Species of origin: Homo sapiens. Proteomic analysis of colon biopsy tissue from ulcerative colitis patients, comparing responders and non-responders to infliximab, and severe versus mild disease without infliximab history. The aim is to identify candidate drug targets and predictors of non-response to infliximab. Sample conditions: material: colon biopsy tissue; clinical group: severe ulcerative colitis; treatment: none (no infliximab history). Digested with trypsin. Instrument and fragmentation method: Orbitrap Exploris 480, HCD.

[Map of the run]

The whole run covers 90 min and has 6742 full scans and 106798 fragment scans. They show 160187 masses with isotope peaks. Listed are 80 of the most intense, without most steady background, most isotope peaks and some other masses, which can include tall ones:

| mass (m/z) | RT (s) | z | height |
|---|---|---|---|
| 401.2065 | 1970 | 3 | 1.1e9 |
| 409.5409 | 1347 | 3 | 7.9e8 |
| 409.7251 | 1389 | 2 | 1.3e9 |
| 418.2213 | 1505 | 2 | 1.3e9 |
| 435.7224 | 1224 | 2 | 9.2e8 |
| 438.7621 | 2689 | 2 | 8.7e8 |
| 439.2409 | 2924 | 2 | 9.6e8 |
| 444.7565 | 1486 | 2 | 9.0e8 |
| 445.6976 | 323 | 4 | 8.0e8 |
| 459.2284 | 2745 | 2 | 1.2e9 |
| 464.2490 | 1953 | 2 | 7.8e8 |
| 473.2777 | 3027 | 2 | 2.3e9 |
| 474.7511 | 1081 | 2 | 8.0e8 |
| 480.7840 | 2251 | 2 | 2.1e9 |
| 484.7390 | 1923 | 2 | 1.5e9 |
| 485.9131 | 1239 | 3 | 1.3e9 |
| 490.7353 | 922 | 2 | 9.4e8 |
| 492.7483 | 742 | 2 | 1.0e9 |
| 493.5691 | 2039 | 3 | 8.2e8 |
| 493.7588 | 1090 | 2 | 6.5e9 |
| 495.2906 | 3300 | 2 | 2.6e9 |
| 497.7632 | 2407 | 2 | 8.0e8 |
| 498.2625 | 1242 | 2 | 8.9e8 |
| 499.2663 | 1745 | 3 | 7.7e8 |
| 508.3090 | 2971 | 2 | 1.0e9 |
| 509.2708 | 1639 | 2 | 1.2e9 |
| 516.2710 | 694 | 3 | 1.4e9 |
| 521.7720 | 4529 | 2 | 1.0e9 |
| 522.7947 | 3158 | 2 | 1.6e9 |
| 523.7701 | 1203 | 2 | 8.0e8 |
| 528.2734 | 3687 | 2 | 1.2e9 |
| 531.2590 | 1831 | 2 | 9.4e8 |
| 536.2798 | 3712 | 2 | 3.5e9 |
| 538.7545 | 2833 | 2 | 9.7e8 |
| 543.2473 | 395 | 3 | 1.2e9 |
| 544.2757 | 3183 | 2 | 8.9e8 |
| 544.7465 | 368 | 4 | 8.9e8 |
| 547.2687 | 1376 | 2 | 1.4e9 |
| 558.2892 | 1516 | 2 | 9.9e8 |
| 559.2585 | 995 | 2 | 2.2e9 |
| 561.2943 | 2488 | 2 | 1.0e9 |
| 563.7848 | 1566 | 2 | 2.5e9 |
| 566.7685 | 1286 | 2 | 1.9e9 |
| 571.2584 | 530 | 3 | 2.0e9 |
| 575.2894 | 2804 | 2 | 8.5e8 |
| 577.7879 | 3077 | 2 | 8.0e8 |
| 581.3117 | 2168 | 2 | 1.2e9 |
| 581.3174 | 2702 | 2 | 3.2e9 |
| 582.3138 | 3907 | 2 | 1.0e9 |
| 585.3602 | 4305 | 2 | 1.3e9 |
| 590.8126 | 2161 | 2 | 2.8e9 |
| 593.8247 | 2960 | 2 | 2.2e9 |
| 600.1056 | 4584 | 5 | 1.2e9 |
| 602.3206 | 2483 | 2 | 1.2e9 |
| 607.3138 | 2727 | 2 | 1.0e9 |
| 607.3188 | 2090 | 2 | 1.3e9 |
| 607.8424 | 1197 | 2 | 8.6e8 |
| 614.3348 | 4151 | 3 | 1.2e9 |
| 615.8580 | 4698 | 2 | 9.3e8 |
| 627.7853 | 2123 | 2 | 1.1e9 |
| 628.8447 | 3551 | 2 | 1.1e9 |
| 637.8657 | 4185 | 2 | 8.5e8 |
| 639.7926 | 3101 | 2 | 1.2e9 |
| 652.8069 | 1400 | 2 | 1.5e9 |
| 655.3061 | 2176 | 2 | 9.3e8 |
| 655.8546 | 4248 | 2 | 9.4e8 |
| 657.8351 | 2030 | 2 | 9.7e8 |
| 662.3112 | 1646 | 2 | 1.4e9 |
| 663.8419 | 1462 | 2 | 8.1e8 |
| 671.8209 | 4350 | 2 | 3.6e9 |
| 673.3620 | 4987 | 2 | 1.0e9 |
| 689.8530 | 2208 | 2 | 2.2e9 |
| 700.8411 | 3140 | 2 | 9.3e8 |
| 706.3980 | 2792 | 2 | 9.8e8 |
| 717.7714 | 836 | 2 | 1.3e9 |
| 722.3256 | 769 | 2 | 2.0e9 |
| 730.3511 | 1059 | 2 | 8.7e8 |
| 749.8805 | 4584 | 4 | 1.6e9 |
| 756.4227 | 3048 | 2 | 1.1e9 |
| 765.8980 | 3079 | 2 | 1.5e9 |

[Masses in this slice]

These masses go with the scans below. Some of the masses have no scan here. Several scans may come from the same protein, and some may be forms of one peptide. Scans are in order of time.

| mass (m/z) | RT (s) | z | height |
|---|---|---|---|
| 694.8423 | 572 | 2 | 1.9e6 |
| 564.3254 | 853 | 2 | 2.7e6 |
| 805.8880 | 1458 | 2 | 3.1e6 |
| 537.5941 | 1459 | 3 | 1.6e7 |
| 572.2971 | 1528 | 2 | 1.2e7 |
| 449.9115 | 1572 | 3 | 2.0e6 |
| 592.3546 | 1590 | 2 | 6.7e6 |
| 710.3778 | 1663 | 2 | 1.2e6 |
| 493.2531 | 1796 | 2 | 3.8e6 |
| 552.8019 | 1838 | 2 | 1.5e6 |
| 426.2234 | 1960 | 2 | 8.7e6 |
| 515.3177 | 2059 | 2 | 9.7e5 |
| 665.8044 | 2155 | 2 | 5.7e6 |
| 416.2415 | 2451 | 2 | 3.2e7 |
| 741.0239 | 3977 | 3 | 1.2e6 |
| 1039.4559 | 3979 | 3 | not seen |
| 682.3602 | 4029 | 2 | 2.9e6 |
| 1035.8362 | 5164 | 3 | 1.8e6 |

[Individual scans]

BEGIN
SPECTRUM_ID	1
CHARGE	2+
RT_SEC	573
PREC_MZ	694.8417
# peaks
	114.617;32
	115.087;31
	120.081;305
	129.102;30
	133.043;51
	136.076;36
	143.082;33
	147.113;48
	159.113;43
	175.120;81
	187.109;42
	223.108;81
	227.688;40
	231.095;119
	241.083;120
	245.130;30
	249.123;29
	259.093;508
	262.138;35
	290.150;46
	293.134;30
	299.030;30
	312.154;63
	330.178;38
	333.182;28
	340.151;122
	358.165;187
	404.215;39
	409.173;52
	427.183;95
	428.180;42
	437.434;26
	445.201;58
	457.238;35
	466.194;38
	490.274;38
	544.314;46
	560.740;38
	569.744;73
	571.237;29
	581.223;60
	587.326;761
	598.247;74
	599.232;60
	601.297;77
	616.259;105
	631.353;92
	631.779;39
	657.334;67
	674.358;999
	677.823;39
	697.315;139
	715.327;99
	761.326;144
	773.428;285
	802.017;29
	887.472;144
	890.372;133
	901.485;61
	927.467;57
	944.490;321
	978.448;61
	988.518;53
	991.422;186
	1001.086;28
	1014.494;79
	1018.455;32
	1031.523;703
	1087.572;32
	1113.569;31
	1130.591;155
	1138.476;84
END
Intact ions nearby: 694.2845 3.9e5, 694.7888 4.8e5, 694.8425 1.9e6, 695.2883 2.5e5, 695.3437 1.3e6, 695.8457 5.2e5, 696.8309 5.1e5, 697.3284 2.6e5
Annotation: no ion series assigned
Proposed peptide: no reliable match

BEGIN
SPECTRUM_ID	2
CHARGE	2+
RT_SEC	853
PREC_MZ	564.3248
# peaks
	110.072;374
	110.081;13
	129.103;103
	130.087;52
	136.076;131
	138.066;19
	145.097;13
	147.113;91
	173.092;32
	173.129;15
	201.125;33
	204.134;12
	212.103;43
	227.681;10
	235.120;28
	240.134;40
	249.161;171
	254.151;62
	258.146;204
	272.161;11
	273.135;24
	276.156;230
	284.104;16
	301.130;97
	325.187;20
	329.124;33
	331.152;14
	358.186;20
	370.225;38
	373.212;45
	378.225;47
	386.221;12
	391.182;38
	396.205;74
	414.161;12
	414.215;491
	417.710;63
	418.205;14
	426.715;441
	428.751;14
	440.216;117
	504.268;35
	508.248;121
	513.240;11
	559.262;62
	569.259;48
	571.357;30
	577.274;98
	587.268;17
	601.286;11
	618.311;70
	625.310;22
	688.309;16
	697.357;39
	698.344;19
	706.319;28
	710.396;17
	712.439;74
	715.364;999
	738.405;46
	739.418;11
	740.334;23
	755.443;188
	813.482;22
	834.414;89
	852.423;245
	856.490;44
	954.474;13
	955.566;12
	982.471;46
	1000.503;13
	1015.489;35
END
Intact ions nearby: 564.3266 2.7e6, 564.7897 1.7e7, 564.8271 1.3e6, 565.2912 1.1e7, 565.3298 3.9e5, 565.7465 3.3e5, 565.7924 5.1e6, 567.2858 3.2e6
Annotation:
y1 +K	147.113
y2 +G	204.134
y5 +PVK[Carbamyl]	571.357
y7 +PS	755.443
y7++	378.225
y8 +T	856.490
y8++	428.751
y9 +V	955.566
b2 +AT	173.092
b3 +V	272.161
b4 +T	373.212
y1-H2O	129.103
y1-NH3	130.087
b3-H2O	254.151
a2	145.097
Proposed peptide: ATVTPSPVK[Carbamyl]GK
Match probability: 40%
Alternative assignments: anything else, 60%

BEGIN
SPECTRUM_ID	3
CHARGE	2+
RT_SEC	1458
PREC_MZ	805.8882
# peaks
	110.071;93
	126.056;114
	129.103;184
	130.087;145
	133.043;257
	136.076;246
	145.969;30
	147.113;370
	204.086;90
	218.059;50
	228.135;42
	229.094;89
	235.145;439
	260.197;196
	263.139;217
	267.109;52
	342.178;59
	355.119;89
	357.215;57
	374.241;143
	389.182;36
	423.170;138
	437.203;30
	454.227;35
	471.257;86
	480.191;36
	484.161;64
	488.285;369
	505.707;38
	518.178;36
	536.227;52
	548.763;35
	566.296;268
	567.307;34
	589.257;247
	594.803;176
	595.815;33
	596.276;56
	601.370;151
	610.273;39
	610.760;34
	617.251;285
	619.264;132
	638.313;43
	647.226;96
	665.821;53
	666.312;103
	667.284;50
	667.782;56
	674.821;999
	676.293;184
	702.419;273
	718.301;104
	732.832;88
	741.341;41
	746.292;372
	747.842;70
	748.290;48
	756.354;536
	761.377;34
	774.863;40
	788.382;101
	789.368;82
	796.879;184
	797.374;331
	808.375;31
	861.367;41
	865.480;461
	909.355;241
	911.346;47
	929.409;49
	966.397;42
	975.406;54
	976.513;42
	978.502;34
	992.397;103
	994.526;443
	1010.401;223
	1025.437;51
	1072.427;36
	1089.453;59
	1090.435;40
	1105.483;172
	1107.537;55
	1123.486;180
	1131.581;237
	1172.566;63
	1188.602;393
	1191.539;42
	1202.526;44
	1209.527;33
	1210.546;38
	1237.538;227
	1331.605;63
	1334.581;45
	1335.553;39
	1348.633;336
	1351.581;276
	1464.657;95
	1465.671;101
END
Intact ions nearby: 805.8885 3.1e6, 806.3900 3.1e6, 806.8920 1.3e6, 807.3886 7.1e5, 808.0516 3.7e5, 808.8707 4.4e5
Annotation:
y1 +K	147.113
y2 +L	260.197
y3 +N	374.241
y4 +N	488.285
y5 +I	601.370
y6 +T	702.419
y7 +Y	865.480
y8 +E	994.526
y9 +H	1131.581
y9++	566.296
y10 +G	1188.602
y10++	594.803
y11 +C[Carbamidomethyl]	1348.633
y11++	674.821
y12++ +Y	756.354
b2 +VY	263.139
b3 +C[Carbamidomethyl]	423.170
b4 +G	480.191
b5 +H	617.251
b6 +E	746.292
b7 +Y	909.355
b8 +T	1010.401
b8++	505.707
b9 +I	1123.486
b10 +N	1237.538
b10++	619.264
b11 +N	1351.581
b11++	676.293
b12 +L	1464.657
b12++	732.832
y1-H2O	129.103
y1-NH3	130.087
y3-NH3	357.215
y4-NH3	471.257
y8-H2O	976.513
y11-NH3	1331.605
y11-H2O++	665.821
y11-NH3++	666.312
y12-NH3++	747.842
b8-H2O	992.397
b9-H2O	1105.483
b10-H2O++	610.273
b10-NH3++	610.760
b11-H2O++	667.284
b11-NH3++	667.782
a2	235.145
a5	589.257
a6	718.301
precursor-H2O++	796.879
precursor-NH3++	797.374
int. C[Carbamidomethyl]G	218.059
int. IN	228.135
int. NN	229.094
int. HE	267.109
int. INN	342.178
int. C[Carbamidomethyl]GH	355.119
int. C[Carbamidomethyl]GHE	484.161
imm(H)	110.071
imm(C(cam))	133.043
imm(Y)	136.076
b12 isotope	1465.671
Proposed peptide: VYC[Carbamidomethyl]GHEYTINNLK
Match probability: 99%

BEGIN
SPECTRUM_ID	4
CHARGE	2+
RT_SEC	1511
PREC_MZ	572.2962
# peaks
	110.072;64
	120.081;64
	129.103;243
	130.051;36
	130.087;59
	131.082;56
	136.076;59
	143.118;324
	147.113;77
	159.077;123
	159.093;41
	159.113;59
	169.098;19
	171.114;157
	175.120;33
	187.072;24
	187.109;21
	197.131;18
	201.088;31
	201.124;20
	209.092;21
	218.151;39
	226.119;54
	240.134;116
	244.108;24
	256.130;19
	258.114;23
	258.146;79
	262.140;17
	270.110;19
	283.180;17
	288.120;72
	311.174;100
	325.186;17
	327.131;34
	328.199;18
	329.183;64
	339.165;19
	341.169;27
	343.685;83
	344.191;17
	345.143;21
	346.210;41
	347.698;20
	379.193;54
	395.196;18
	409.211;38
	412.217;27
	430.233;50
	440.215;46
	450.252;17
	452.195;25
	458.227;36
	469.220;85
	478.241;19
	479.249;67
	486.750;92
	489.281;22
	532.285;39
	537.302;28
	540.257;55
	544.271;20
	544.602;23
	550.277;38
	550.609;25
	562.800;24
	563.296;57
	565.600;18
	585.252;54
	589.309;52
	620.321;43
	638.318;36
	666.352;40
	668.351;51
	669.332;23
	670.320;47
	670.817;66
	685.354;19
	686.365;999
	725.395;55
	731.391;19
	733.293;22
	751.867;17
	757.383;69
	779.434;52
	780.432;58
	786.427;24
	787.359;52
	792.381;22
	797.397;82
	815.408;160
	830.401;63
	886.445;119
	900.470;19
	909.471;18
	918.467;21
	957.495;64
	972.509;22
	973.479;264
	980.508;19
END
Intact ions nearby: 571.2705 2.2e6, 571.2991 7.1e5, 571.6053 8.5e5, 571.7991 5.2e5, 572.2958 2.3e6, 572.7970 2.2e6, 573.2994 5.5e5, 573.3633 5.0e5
Annotation:
y1 +K	147.113
y2 +A	218.151
y3 +Q	346.210
y4 +W	532.285
y5 +G	589.309
y6 +P	686.365
y6++	343.685
y7 +E	815.408
y8 +A	886.445
y9 +S	973.479
b2 +GL	171.114
b3 +S	258.146
b4 +A	329.183
b5 +E	458.227
y1-H2O	129.103
y1-NH3	130.087
y2-NH3	201.124
y3-H2O	328.199
y6-NH3	669.332
y7-H2O	797.397
y9-H2O++	478.241
b3-H2O	240.134
b4-H2O	311.174
b5-H2O	440.215
a2	143.118
a5	430.233
int. SA-CO	131.082
int. SA	159.077
int. AE	201.088
int. GW	244.108
int. SAE-H2O	270.110
int. SAE	288.120
int. PGWQ	469.220
int. PGWQA	540.257
imm(W)	159.093
Proposed peptide: GLSAEPGWQAK
Match probability: 99%

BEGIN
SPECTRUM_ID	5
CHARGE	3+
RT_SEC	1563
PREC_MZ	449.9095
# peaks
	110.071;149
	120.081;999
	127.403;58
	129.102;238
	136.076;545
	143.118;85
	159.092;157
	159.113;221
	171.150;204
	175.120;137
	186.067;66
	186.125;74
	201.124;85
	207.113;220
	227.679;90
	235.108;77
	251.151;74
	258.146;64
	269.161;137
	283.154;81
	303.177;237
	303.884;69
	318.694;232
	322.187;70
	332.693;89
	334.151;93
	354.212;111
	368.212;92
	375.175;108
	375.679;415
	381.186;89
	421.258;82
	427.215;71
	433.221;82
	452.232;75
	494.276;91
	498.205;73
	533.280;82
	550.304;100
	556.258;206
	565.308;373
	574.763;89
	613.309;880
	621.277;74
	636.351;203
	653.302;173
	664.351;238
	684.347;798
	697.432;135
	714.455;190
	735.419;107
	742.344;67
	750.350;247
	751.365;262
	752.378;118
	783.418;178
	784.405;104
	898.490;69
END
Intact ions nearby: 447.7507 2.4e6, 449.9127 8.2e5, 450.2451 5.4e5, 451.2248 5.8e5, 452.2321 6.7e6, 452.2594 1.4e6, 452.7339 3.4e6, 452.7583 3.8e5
Annotation:
y1 +R	175.120
y2 +Q	303.177
y4 +YF	613.309
y5 +A	684.347
y6 +V	783.418
b3 +DKH	381.186
b4 +L	494.276
b5 +A	565.308
b5++	283.154
b6++ +V	332.693
b7 +A	735.419
b7++	368.212
b8 +Y	898.490
y3-NH3	433.221
int. AY-CO	207.113
int. AY	235.108
int. HL	251.151
int. HLA	322.187
int. HLAV	421.258
imm(H)	110.071
imm(F)	120.081
imm(Y)	136.076
Proposed peptide: DKHLAVAYFQR
Match probability: 99%

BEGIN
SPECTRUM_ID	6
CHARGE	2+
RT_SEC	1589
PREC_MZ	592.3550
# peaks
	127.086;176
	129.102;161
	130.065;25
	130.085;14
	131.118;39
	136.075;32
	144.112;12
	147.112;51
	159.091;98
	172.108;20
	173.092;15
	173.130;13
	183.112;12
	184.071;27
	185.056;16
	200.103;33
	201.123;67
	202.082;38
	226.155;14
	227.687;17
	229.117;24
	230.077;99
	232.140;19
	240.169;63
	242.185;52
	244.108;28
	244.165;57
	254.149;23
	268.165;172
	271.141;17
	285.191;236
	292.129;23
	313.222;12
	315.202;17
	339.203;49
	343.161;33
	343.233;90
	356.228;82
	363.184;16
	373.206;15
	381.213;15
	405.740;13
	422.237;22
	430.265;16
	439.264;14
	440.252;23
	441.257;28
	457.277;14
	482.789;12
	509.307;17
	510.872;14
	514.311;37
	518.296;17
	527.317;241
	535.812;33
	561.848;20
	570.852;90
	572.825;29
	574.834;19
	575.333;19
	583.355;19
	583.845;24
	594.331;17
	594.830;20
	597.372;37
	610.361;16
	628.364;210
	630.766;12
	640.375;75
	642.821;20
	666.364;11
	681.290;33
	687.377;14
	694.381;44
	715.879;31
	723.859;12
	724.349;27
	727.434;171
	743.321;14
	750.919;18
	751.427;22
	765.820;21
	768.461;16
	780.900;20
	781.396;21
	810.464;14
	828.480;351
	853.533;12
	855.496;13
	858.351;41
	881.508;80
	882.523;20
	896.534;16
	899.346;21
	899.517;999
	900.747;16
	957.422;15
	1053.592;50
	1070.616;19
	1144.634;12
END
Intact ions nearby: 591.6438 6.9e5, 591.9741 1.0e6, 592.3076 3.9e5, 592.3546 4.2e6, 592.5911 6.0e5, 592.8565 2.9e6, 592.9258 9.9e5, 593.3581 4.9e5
Annotation:
y1 +K	147.112
y3 +PV	343.233
y4 +S	430.265
y5 +P	527.317
y6 +T	628.364
y7 +V	727.434
y8 +T	828.480
y9 +A	899.517
y10 +K[Carbamyl]	1070.616
y10++	535.812
b2 +LK[Carbamyl]	285.191
b3 +A	356.228
b4 +T	457.277
y1-H2O	129.102
y1-NH3	130.085
y5-H2O	509.307
y8-H2O	810.464
y8-H2O++	405.740
y9-H2O	881.508
y9-H2O++	441.257
y10-NH3	1053.592
b2-NH3	268.165
b3-NH3	339.203
b4-H2O	439.264
b4-NH3	440.252
precursor-NH3++	583.845
int. AT	173.092
int. TV-CO	173.130
int. TV-H2O	183.112
int. TV	201.123
int. ATVT	373.206
int. PSPV	381.213
Proposed peptide: LK[Carbamyl]ATVTPSPVK
Match probability: 90%

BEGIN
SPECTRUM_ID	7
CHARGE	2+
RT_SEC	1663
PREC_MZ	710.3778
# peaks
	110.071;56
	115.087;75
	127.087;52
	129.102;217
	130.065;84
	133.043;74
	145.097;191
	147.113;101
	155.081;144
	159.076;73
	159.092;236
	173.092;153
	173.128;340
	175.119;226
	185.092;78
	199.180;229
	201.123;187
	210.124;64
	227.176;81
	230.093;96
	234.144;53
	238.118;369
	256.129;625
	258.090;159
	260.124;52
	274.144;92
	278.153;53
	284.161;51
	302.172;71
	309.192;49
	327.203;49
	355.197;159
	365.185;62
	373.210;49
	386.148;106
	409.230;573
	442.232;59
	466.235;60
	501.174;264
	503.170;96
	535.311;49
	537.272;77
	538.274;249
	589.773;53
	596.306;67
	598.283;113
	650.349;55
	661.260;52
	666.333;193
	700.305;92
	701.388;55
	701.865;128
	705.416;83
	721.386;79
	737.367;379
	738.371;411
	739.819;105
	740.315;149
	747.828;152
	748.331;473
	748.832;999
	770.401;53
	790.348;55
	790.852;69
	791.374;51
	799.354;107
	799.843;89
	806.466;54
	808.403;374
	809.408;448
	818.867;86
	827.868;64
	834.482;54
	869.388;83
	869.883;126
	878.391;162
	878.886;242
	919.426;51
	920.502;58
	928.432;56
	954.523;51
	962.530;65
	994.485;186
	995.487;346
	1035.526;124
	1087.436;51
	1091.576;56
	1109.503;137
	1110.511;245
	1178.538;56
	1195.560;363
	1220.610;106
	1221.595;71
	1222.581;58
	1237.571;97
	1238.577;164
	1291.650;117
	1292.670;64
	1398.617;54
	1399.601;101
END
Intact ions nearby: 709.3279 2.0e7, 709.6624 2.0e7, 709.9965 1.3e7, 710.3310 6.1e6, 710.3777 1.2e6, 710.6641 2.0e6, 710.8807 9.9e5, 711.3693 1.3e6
Annotation:
y1 +K	147.113
y2 +M	278.153
y3 +S	365.185
y4 +T	466.235
y5 +A	537.272
y6 +L	650.349
y7 +A	721.386
y8 +L	834.482
y9 +Q	962.530
y10 +E	1091.576
y11 +E	1220.610
y12 +A	1291.650
b7	770.401
b9 +LA	954.523
y1-H2O	129.102
y8-NH3++	409.230
precursor-NH3++	701.865
Proposed peptide: KAEEQLALATSMK
Match probability: 90%
Probably co-isolated: ATTVTGTPC[Carbamidomethyl]QDWAAQEPHR, 3+, precursor 709.33. Ions: b2 173.092, y1 175.119, b4 373.210, y4 538.274, y5 666.333, y6 737.367, y7 808.403, y8 994.485, y9 1109.503, y10 1237.571

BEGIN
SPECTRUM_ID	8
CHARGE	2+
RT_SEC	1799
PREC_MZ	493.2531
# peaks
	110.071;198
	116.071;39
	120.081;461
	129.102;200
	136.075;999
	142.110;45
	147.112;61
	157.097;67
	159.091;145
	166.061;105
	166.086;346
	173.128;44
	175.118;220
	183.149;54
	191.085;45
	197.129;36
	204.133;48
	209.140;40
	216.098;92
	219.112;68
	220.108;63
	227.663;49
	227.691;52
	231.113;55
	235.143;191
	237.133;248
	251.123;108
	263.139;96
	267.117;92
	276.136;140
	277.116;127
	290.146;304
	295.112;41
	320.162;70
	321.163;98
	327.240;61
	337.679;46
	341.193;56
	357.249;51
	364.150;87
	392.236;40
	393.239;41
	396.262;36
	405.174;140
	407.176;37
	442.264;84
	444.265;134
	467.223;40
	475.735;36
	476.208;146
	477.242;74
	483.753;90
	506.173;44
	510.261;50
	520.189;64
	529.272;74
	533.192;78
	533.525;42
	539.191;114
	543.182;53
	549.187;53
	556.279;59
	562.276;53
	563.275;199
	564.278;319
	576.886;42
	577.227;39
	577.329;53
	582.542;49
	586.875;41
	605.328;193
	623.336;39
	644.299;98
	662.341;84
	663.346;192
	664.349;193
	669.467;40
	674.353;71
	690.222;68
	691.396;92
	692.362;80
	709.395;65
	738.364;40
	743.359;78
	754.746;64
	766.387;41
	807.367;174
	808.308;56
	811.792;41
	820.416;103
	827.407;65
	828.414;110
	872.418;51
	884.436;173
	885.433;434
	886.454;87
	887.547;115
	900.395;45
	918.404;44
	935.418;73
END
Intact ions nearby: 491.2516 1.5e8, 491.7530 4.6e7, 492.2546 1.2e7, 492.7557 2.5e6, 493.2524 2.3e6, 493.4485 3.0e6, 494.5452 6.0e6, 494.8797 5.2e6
Annotation:
y1 +F	166.086
b3 +KVV	327.240
b4 +D	442.264
b5 +Y	605.328
b6 +S	692.362
b7 +Q	820.416
y2-H2O	276.136
y2-NH3	277.116
y3-NH3	364.150
b6-H2O	674.353
b6-H2O++	337.679
a5	577.329
imm(F)	120.081
imm(Y)	136.075
Proposed peptide: KVVDYSQF
Match probability: 60%
Alternative assignments: anything else, 40%

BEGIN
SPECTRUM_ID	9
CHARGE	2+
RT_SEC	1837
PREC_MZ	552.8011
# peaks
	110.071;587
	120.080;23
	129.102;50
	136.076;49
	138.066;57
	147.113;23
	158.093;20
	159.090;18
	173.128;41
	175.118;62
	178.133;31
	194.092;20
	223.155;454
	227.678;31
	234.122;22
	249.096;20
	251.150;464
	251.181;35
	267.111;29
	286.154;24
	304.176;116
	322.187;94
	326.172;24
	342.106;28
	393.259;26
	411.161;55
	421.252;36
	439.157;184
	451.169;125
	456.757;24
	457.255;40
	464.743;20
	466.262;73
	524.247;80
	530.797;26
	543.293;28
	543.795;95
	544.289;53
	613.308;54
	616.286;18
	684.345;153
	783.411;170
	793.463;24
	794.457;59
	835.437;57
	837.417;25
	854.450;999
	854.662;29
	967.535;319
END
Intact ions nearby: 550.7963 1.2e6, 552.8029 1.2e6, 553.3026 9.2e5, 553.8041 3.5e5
Against scan 5, the neutral mass is about 243.12 Da lighter. Recurring here: scan 5's y1, y4, y5 and y6. Shifted by that mass: scan 5's b4 to 251.150 (b2 here), b5 to 322.187 (b3 here).
Annotation:
y1 +R	175.118
y4 +YFQ	613.308
y5 +A	684.345
y6 +V	783.411
y7 +A	854.450
y8 +L	967.535
b2 +HL	251.150
b3 +A	322.187
b4 +V	421.252
y1-NH3	158.093
y2-NH3	286.154
y7-NH3	837.417
b3-H2O	304.176
a2	223.155
a4	393.259
precursor-H2O++	543.795
precursor-NH3++	544.289
imm(H)	110.071
imm(F)	120.080
imm(Y)	136.076
Proposed peptide: HLAVAYFQR
Match probability: 99%

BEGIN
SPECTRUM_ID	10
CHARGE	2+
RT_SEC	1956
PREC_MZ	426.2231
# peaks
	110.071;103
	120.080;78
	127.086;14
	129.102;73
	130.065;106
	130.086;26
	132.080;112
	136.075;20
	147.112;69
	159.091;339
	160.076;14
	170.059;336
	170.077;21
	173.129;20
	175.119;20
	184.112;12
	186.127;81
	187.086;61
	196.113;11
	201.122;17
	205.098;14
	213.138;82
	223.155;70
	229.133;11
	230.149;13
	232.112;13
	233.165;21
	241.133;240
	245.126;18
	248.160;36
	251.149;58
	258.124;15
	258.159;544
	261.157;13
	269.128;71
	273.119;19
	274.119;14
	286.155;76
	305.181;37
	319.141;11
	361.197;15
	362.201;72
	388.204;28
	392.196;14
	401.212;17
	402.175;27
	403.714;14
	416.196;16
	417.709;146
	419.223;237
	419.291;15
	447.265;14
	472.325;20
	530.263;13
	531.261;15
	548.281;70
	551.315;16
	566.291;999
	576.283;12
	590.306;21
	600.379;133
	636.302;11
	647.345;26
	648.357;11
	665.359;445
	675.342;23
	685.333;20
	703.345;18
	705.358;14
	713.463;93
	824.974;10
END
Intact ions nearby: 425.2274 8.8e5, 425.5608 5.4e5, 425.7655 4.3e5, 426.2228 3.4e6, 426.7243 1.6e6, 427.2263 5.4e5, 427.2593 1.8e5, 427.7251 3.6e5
Annotation:
y1 +K	147.112
y2 +T	248.160
y3 +G	305.181
y4 +G	362.201
y5 +G	419.223
y6 +F	566.291
y7 +V	665.359
b2 +WV	286.155
y1-H2O	129.102
y1-NH3	130.086
y2-H2O	230.149
y5-H2O	401.212
y6-H2O	548.281
y7-H2O	647.345
a2	258.159
precursor-NH3++	417.709
int. FG	205.098
int. GGGT	273.119
int. FGGG	319.141
imm(F)	120.080
imm(W)	159.091
Proposed peptide: WVFGGGTK
Match probability: 99%

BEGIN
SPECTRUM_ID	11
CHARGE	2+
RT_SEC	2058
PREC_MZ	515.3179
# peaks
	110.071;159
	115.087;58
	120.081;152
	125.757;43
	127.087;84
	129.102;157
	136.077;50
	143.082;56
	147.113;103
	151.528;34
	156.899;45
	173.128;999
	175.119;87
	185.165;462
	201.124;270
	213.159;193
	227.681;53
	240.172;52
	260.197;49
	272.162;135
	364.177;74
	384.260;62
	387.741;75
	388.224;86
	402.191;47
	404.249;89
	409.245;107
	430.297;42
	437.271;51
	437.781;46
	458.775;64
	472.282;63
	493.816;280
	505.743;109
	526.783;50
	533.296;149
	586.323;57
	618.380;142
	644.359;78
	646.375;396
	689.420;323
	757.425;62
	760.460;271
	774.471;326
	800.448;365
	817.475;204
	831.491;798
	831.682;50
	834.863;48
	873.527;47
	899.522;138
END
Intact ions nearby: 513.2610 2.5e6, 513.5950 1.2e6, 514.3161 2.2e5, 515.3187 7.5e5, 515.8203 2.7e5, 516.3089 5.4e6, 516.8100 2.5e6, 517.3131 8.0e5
Annotation:
y1 +K	147.113
y2 +L	260.197
y4 +SG	404.249
y5 +E	533.296
y6 +L	646.375
y7 +K[Carbamyl]	817.475
y7++	409.245
y8++ +V	458.775
b2 +LV	213.159
b3 +K[Carbamyl]	384.260
y1-H2O	129.102
y7-NH3	800.448
y8-NH3	899.522
b4-H2O++	240.172
a2	185.165
Proposed peptide: LVK[Carbamyl]LESGLK
Match probability: 90%

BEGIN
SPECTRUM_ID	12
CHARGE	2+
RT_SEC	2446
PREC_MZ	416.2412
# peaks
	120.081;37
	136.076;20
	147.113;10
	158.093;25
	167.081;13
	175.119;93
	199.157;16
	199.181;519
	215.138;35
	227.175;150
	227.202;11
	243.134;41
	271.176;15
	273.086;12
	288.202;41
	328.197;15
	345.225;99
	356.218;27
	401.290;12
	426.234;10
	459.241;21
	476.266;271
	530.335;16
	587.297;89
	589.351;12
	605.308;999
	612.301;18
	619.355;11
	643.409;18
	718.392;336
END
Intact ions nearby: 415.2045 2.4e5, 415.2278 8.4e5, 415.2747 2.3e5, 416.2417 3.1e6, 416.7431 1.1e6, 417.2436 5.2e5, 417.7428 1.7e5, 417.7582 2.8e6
Annotation:
y1 +R	175.119
y2 +L	288.202
y3 +G	345.225
y4 +M	476.266
y5 +E	605.308
y6 +L	718.392
b2 +LL	227.175
b3 +E	356.218
y1-NH3	158.093
y2-NH3	271.176
y3-NH3	328.197
y4-NH3	459.241
y5-H2O	587.297
a2	199.181
int. LE-CO	215.138
int. LE	243.134
Proposed peptide: LLEMGLR
Match probability: 99%

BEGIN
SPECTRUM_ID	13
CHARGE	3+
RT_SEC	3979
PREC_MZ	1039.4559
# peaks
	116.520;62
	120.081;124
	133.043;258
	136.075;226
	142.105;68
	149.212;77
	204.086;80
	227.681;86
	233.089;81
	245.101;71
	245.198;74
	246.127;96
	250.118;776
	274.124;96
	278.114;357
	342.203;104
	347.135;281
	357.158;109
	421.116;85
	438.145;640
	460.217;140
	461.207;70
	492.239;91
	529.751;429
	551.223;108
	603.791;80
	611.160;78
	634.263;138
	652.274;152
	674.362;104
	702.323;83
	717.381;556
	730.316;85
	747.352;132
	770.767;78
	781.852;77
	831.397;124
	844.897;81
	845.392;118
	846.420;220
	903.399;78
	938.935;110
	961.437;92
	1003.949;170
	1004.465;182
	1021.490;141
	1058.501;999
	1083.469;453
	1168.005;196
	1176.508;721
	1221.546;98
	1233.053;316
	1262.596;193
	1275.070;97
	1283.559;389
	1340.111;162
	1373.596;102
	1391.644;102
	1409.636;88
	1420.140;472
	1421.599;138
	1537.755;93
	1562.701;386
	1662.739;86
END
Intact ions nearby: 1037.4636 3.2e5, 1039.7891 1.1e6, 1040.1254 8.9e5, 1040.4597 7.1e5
Annotation:
y4	492.239
y6 +PK	717.381
y7 +E	846.420
y8 +D	961.437
y9 +P	1058.501
y9++	529.751
y11 +GF	1262.596
y14 +GDQ	1562.701
y14++	781.852
y15++ +V	831.397
y17++ +NT	938.935
y19++ +C[Carbamidomethyl]E	1083.469
y20++ +W	1176.508
y21++ +L	1233.053
y22++ +T	1283.559
y23++ +L	1340.111
y24++ +C[Carbamidomethyl]	1420.140
b2 +NY	278.114
b3 +C[Carbamidomethyl]	438.145
b4 +L	551.223
b5 +T	652.274
y12-NH3	1373.596
y20-NH3++	1168.005
y22-NH3++	1275.070
b3-NH3	421.116
b5-H2O	634.263
b6-H2O	747.352
a2	250.118
int. C[Carbamidomethyl]L-CO	246.127
int. C[Carbamidomethyl]L	274.124
imm(F)	120.081
imm(C(cam))	133.043
imm(Y)	136.075
Proposed peptide: NYC[Carbamidomethyl]LTLWC[Carbamidomethyl]ENTVGDQGFPDEPKESEK
Match probability: 99%

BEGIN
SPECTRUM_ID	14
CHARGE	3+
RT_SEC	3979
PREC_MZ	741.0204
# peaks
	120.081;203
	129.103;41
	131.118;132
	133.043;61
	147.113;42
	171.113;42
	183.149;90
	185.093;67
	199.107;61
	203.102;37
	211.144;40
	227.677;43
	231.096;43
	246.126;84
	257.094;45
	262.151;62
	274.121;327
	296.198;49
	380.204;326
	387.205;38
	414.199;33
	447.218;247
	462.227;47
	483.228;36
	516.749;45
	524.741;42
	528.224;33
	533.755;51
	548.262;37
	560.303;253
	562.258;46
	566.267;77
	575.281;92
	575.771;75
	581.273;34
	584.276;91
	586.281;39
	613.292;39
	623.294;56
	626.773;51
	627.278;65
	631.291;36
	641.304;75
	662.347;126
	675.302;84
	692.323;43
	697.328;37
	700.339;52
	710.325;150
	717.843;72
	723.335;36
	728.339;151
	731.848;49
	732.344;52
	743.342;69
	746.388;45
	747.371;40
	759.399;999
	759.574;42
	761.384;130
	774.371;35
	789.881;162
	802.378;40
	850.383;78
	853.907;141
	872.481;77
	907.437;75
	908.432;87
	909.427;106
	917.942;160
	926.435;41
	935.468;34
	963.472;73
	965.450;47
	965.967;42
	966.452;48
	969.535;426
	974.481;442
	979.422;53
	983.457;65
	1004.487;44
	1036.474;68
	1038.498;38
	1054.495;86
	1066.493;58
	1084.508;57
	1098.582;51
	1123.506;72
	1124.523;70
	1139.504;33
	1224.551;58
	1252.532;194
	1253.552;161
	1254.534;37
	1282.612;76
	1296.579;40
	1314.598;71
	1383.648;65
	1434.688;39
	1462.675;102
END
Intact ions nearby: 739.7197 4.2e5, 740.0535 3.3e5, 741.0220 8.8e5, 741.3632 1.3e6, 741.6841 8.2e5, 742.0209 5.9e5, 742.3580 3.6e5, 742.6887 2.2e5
Annotation: no ion series assigned
Proposed peptide: no peptide assigned

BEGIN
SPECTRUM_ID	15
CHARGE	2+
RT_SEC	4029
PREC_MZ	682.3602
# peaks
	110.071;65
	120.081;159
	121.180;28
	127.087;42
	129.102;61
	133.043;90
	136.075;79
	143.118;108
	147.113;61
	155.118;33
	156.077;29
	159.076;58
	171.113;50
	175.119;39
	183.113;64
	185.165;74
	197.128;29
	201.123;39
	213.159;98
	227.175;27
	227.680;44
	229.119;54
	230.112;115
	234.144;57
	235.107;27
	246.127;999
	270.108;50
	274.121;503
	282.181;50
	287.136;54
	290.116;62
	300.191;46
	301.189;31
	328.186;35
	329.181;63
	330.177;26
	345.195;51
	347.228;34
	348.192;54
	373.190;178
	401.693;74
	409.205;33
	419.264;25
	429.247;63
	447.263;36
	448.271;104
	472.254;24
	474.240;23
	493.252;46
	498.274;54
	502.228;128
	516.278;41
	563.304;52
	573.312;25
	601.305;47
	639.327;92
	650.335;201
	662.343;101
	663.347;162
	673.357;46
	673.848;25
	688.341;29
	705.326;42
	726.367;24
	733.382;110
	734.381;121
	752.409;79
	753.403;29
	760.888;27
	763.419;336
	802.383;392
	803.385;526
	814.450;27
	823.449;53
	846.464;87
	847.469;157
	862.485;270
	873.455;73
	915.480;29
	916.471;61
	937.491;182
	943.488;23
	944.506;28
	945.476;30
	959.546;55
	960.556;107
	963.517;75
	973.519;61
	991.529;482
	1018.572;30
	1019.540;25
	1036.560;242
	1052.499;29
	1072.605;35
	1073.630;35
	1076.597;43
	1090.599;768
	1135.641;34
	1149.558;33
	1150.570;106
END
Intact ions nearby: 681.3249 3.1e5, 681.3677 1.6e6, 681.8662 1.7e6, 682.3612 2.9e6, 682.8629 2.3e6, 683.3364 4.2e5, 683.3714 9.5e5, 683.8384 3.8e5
Annotation:
y1 +K	147.113
y2 +S	234.144
y3 +L	347.228
y4 +T	448.271
y5 +D	563.304
y6 +S	650.335
y7 +I	763.419
y8 +V	862.485
y9 +E	991.529
y10 +V	1090.599
b2 +C[Carbamidomethyl]I	274.121
b3 +V	373.190
b4 +E	502.228
b5 +V	601.305
y1-H2O	129.102
y9-H2O	973.519
a1	133.043
a2	246.127
a3	345.195
a4	474.240
precursor-H2O++	673.357
precursor-NH3++	673.848
int. IS-H2O	183.113
int. IV-CO	185.165
int. IS	201.123
int. IV	213.159
int. VE	229.119
int. VIS-H2O	282.181
int. VIS	300.191
int. VEV	328.186
Proposed peptide: C[Carbamidomethyl]IVEVISDTLSK
Match probability: 99%

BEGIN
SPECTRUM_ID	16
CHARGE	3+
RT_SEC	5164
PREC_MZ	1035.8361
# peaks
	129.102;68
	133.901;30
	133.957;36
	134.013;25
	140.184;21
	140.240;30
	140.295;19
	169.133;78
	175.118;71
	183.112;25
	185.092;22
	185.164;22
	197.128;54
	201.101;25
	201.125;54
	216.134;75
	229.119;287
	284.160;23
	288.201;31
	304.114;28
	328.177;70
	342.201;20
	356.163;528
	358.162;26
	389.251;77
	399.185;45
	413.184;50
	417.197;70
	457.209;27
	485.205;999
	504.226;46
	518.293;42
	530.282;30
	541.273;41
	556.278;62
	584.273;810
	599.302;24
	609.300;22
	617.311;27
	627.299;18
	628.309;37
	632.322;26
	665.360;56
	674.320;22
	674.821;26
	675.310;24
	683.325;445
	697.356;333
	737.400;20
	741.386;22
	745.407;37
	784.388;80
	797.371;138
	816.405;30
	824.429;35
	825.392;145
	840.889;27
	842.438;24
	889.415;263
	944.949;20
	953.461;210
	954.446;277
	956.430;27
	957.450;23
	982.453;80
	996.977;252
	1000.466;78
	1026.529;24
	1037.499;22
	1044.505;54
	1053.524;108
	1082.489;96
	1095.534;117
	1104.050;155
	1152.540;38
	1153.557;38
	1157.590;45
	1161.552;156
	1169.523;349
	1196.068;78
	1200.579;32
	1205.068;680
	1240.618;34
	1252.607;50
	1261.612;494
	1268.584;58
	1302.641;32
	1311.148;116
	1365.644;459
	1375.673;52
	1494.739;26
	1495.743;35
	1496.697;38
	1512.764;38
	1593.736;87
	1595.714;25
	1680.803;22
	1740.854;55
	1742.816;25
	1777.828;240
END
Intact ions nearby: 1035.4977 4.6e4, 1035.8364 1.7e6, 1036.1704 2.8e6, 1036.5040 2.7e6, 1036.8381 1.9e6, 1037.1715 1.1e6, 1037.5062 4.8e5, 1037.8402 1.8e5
Annotation:
y1 +R	175.118
y2 +L	288.201
y3 +T	389.251
y4 +E	518.293
y5 +F	665.360
y6 +C[Carbamidomethyl]	825.392
y8 +QE	1082.489
y9 +S	1169.523
y10 +V	1268.584
y11 +P	1365.644
y11++	683.325
y12 +M	1496.697
y13 +P	1593.736
y13++	797.371
y14++ +S	840.889
y15 +P	1777.828
y15++	889.415
y16++ +K	953.461
y17++ +S	996.977
y18++ +L	1053.524
y19++ +T	1104.050
y20++ +D	1161.552
y21++ +S	1205.068
y22++ +I	1261.612
y23++ +V	1311.148
y24++ +E	1375.673
b3 +C[Pyro-carbamidomethyl]IV	356.163
b4 +E	485.205
b5 +V	584.273
b6 +I	697.356
b7 +S	784.388
b9 +DT	1000.466
b11 +LS	1200.579
b14 +KPS	1512.764
b16 +PM	1740.854
y11-H2O++	674.320
y16-NH3++	944.949
y18-H2O++	1044.505
y20-H2O++	1152.540
y21-H2O++	1196.068
y22-H2O++	1252.607
y23-NH3++	1302.641
b9-H2O	982.453
b10-H2O	1095.534
b14-H2O	1494.739
b14-NH3	1495.743
a4	457.209
a5	556.278
int. PV-CO	169.133
int. IS-H2O	183.112
int. PS	185.092
int. PV	197.128
int. IS	201.125
int. SK	216.134
int. VE	229.119
int. PVS	284.160
int. SDT	304.114
int. IVE	342.201
int. PSPM	413.184
int. ISDT	417.197
int. PSPMPV	609.300
y11-H2O++ isotope	674.821
Proposed peptide: C[Pyro-carbamidomethyl]IVEVISDTLSKPSPMPVSQEC[Carbamidomethyl]FETLR
Match probability: 70%
Alternative assignments: anything else, 30%

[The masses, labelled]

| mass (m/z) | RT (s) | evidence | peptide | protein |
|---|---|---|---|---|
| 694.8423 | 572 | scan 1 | unassigned | - |
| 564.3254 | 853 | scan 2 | ATVTPSPVK[Carbamyl]GK (only a guess) | NUCKS1, if the peptide is right |
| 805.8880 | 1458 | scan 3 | VYC[Carbamidomethyl]GHEYTINNLK | HAGH |
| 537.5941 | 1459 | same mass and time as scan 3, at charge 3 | VYC[Carbamidomethyl]GHEYTINNLK | HAGH |
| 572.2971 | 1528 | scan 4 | GLSAEPGWQAK | CHGA |
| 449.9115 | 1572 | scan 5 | DKHLAVAYFQR | NCF2 |
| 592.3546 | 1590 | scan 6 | LK[Carbamyl]ATVTPSPVK | NUCKS1 |
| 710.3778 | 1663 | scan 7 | KAEEQLALATSMK | NCF2 |
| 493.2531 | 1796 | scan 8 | KVVDYSQF (uncertain) | NUCKS1, if the peptide is right |
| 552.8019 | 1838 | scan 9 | HLAVAYFQR | NCF2 |
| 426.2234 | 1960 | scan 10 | WVFGGGTK | - |
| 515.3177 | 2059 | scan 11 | LVK[Carbamyl]LESGLK | HAGH |
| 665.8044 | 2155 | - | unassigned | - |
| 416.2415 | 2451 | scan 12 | LLEMGLR | NAPRT |
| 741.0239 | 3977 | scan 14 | unassigned | - |
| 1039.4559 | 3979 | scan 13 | NYC[Carbamidomethyl]LTLWC[Carbamidomethyl]ENTVGDQGFPDEPKESEK | NCF2 |
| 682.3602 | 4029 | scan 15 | C[Carbamidomethyl]IVEVISDTLSK | CHGA |
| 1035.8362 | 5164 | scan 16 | C[Pyro-carbamidomethyl]IVEVISDTLSKPSPMPVSQEC[Carbamidomethyl]FETLR (uncertain) | CHGA, if the peptide is right |

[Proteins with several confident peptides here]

- Scans 3 and 11: 2 peptides of Hydroxyacylglutathione hydrolase, mitochondrial (HAGH, Q16775). These scans cover residues 114-122 and 217-229 of its 308 residues.
- Scans 4 and 15: 2 peptides of Chromogranin-A (CHGA, P10645). These scans cover residues 35-46 and 216-226 of its 457 residues. Scan 16 may belong here too.
- Scans 5, 7, 9 and 13: 4 peptides of Neutrophil cytosol factor 2 (NCF2, P19878). These scans cover residues 67-77, 139-151 and 419-444 of its 526 residues.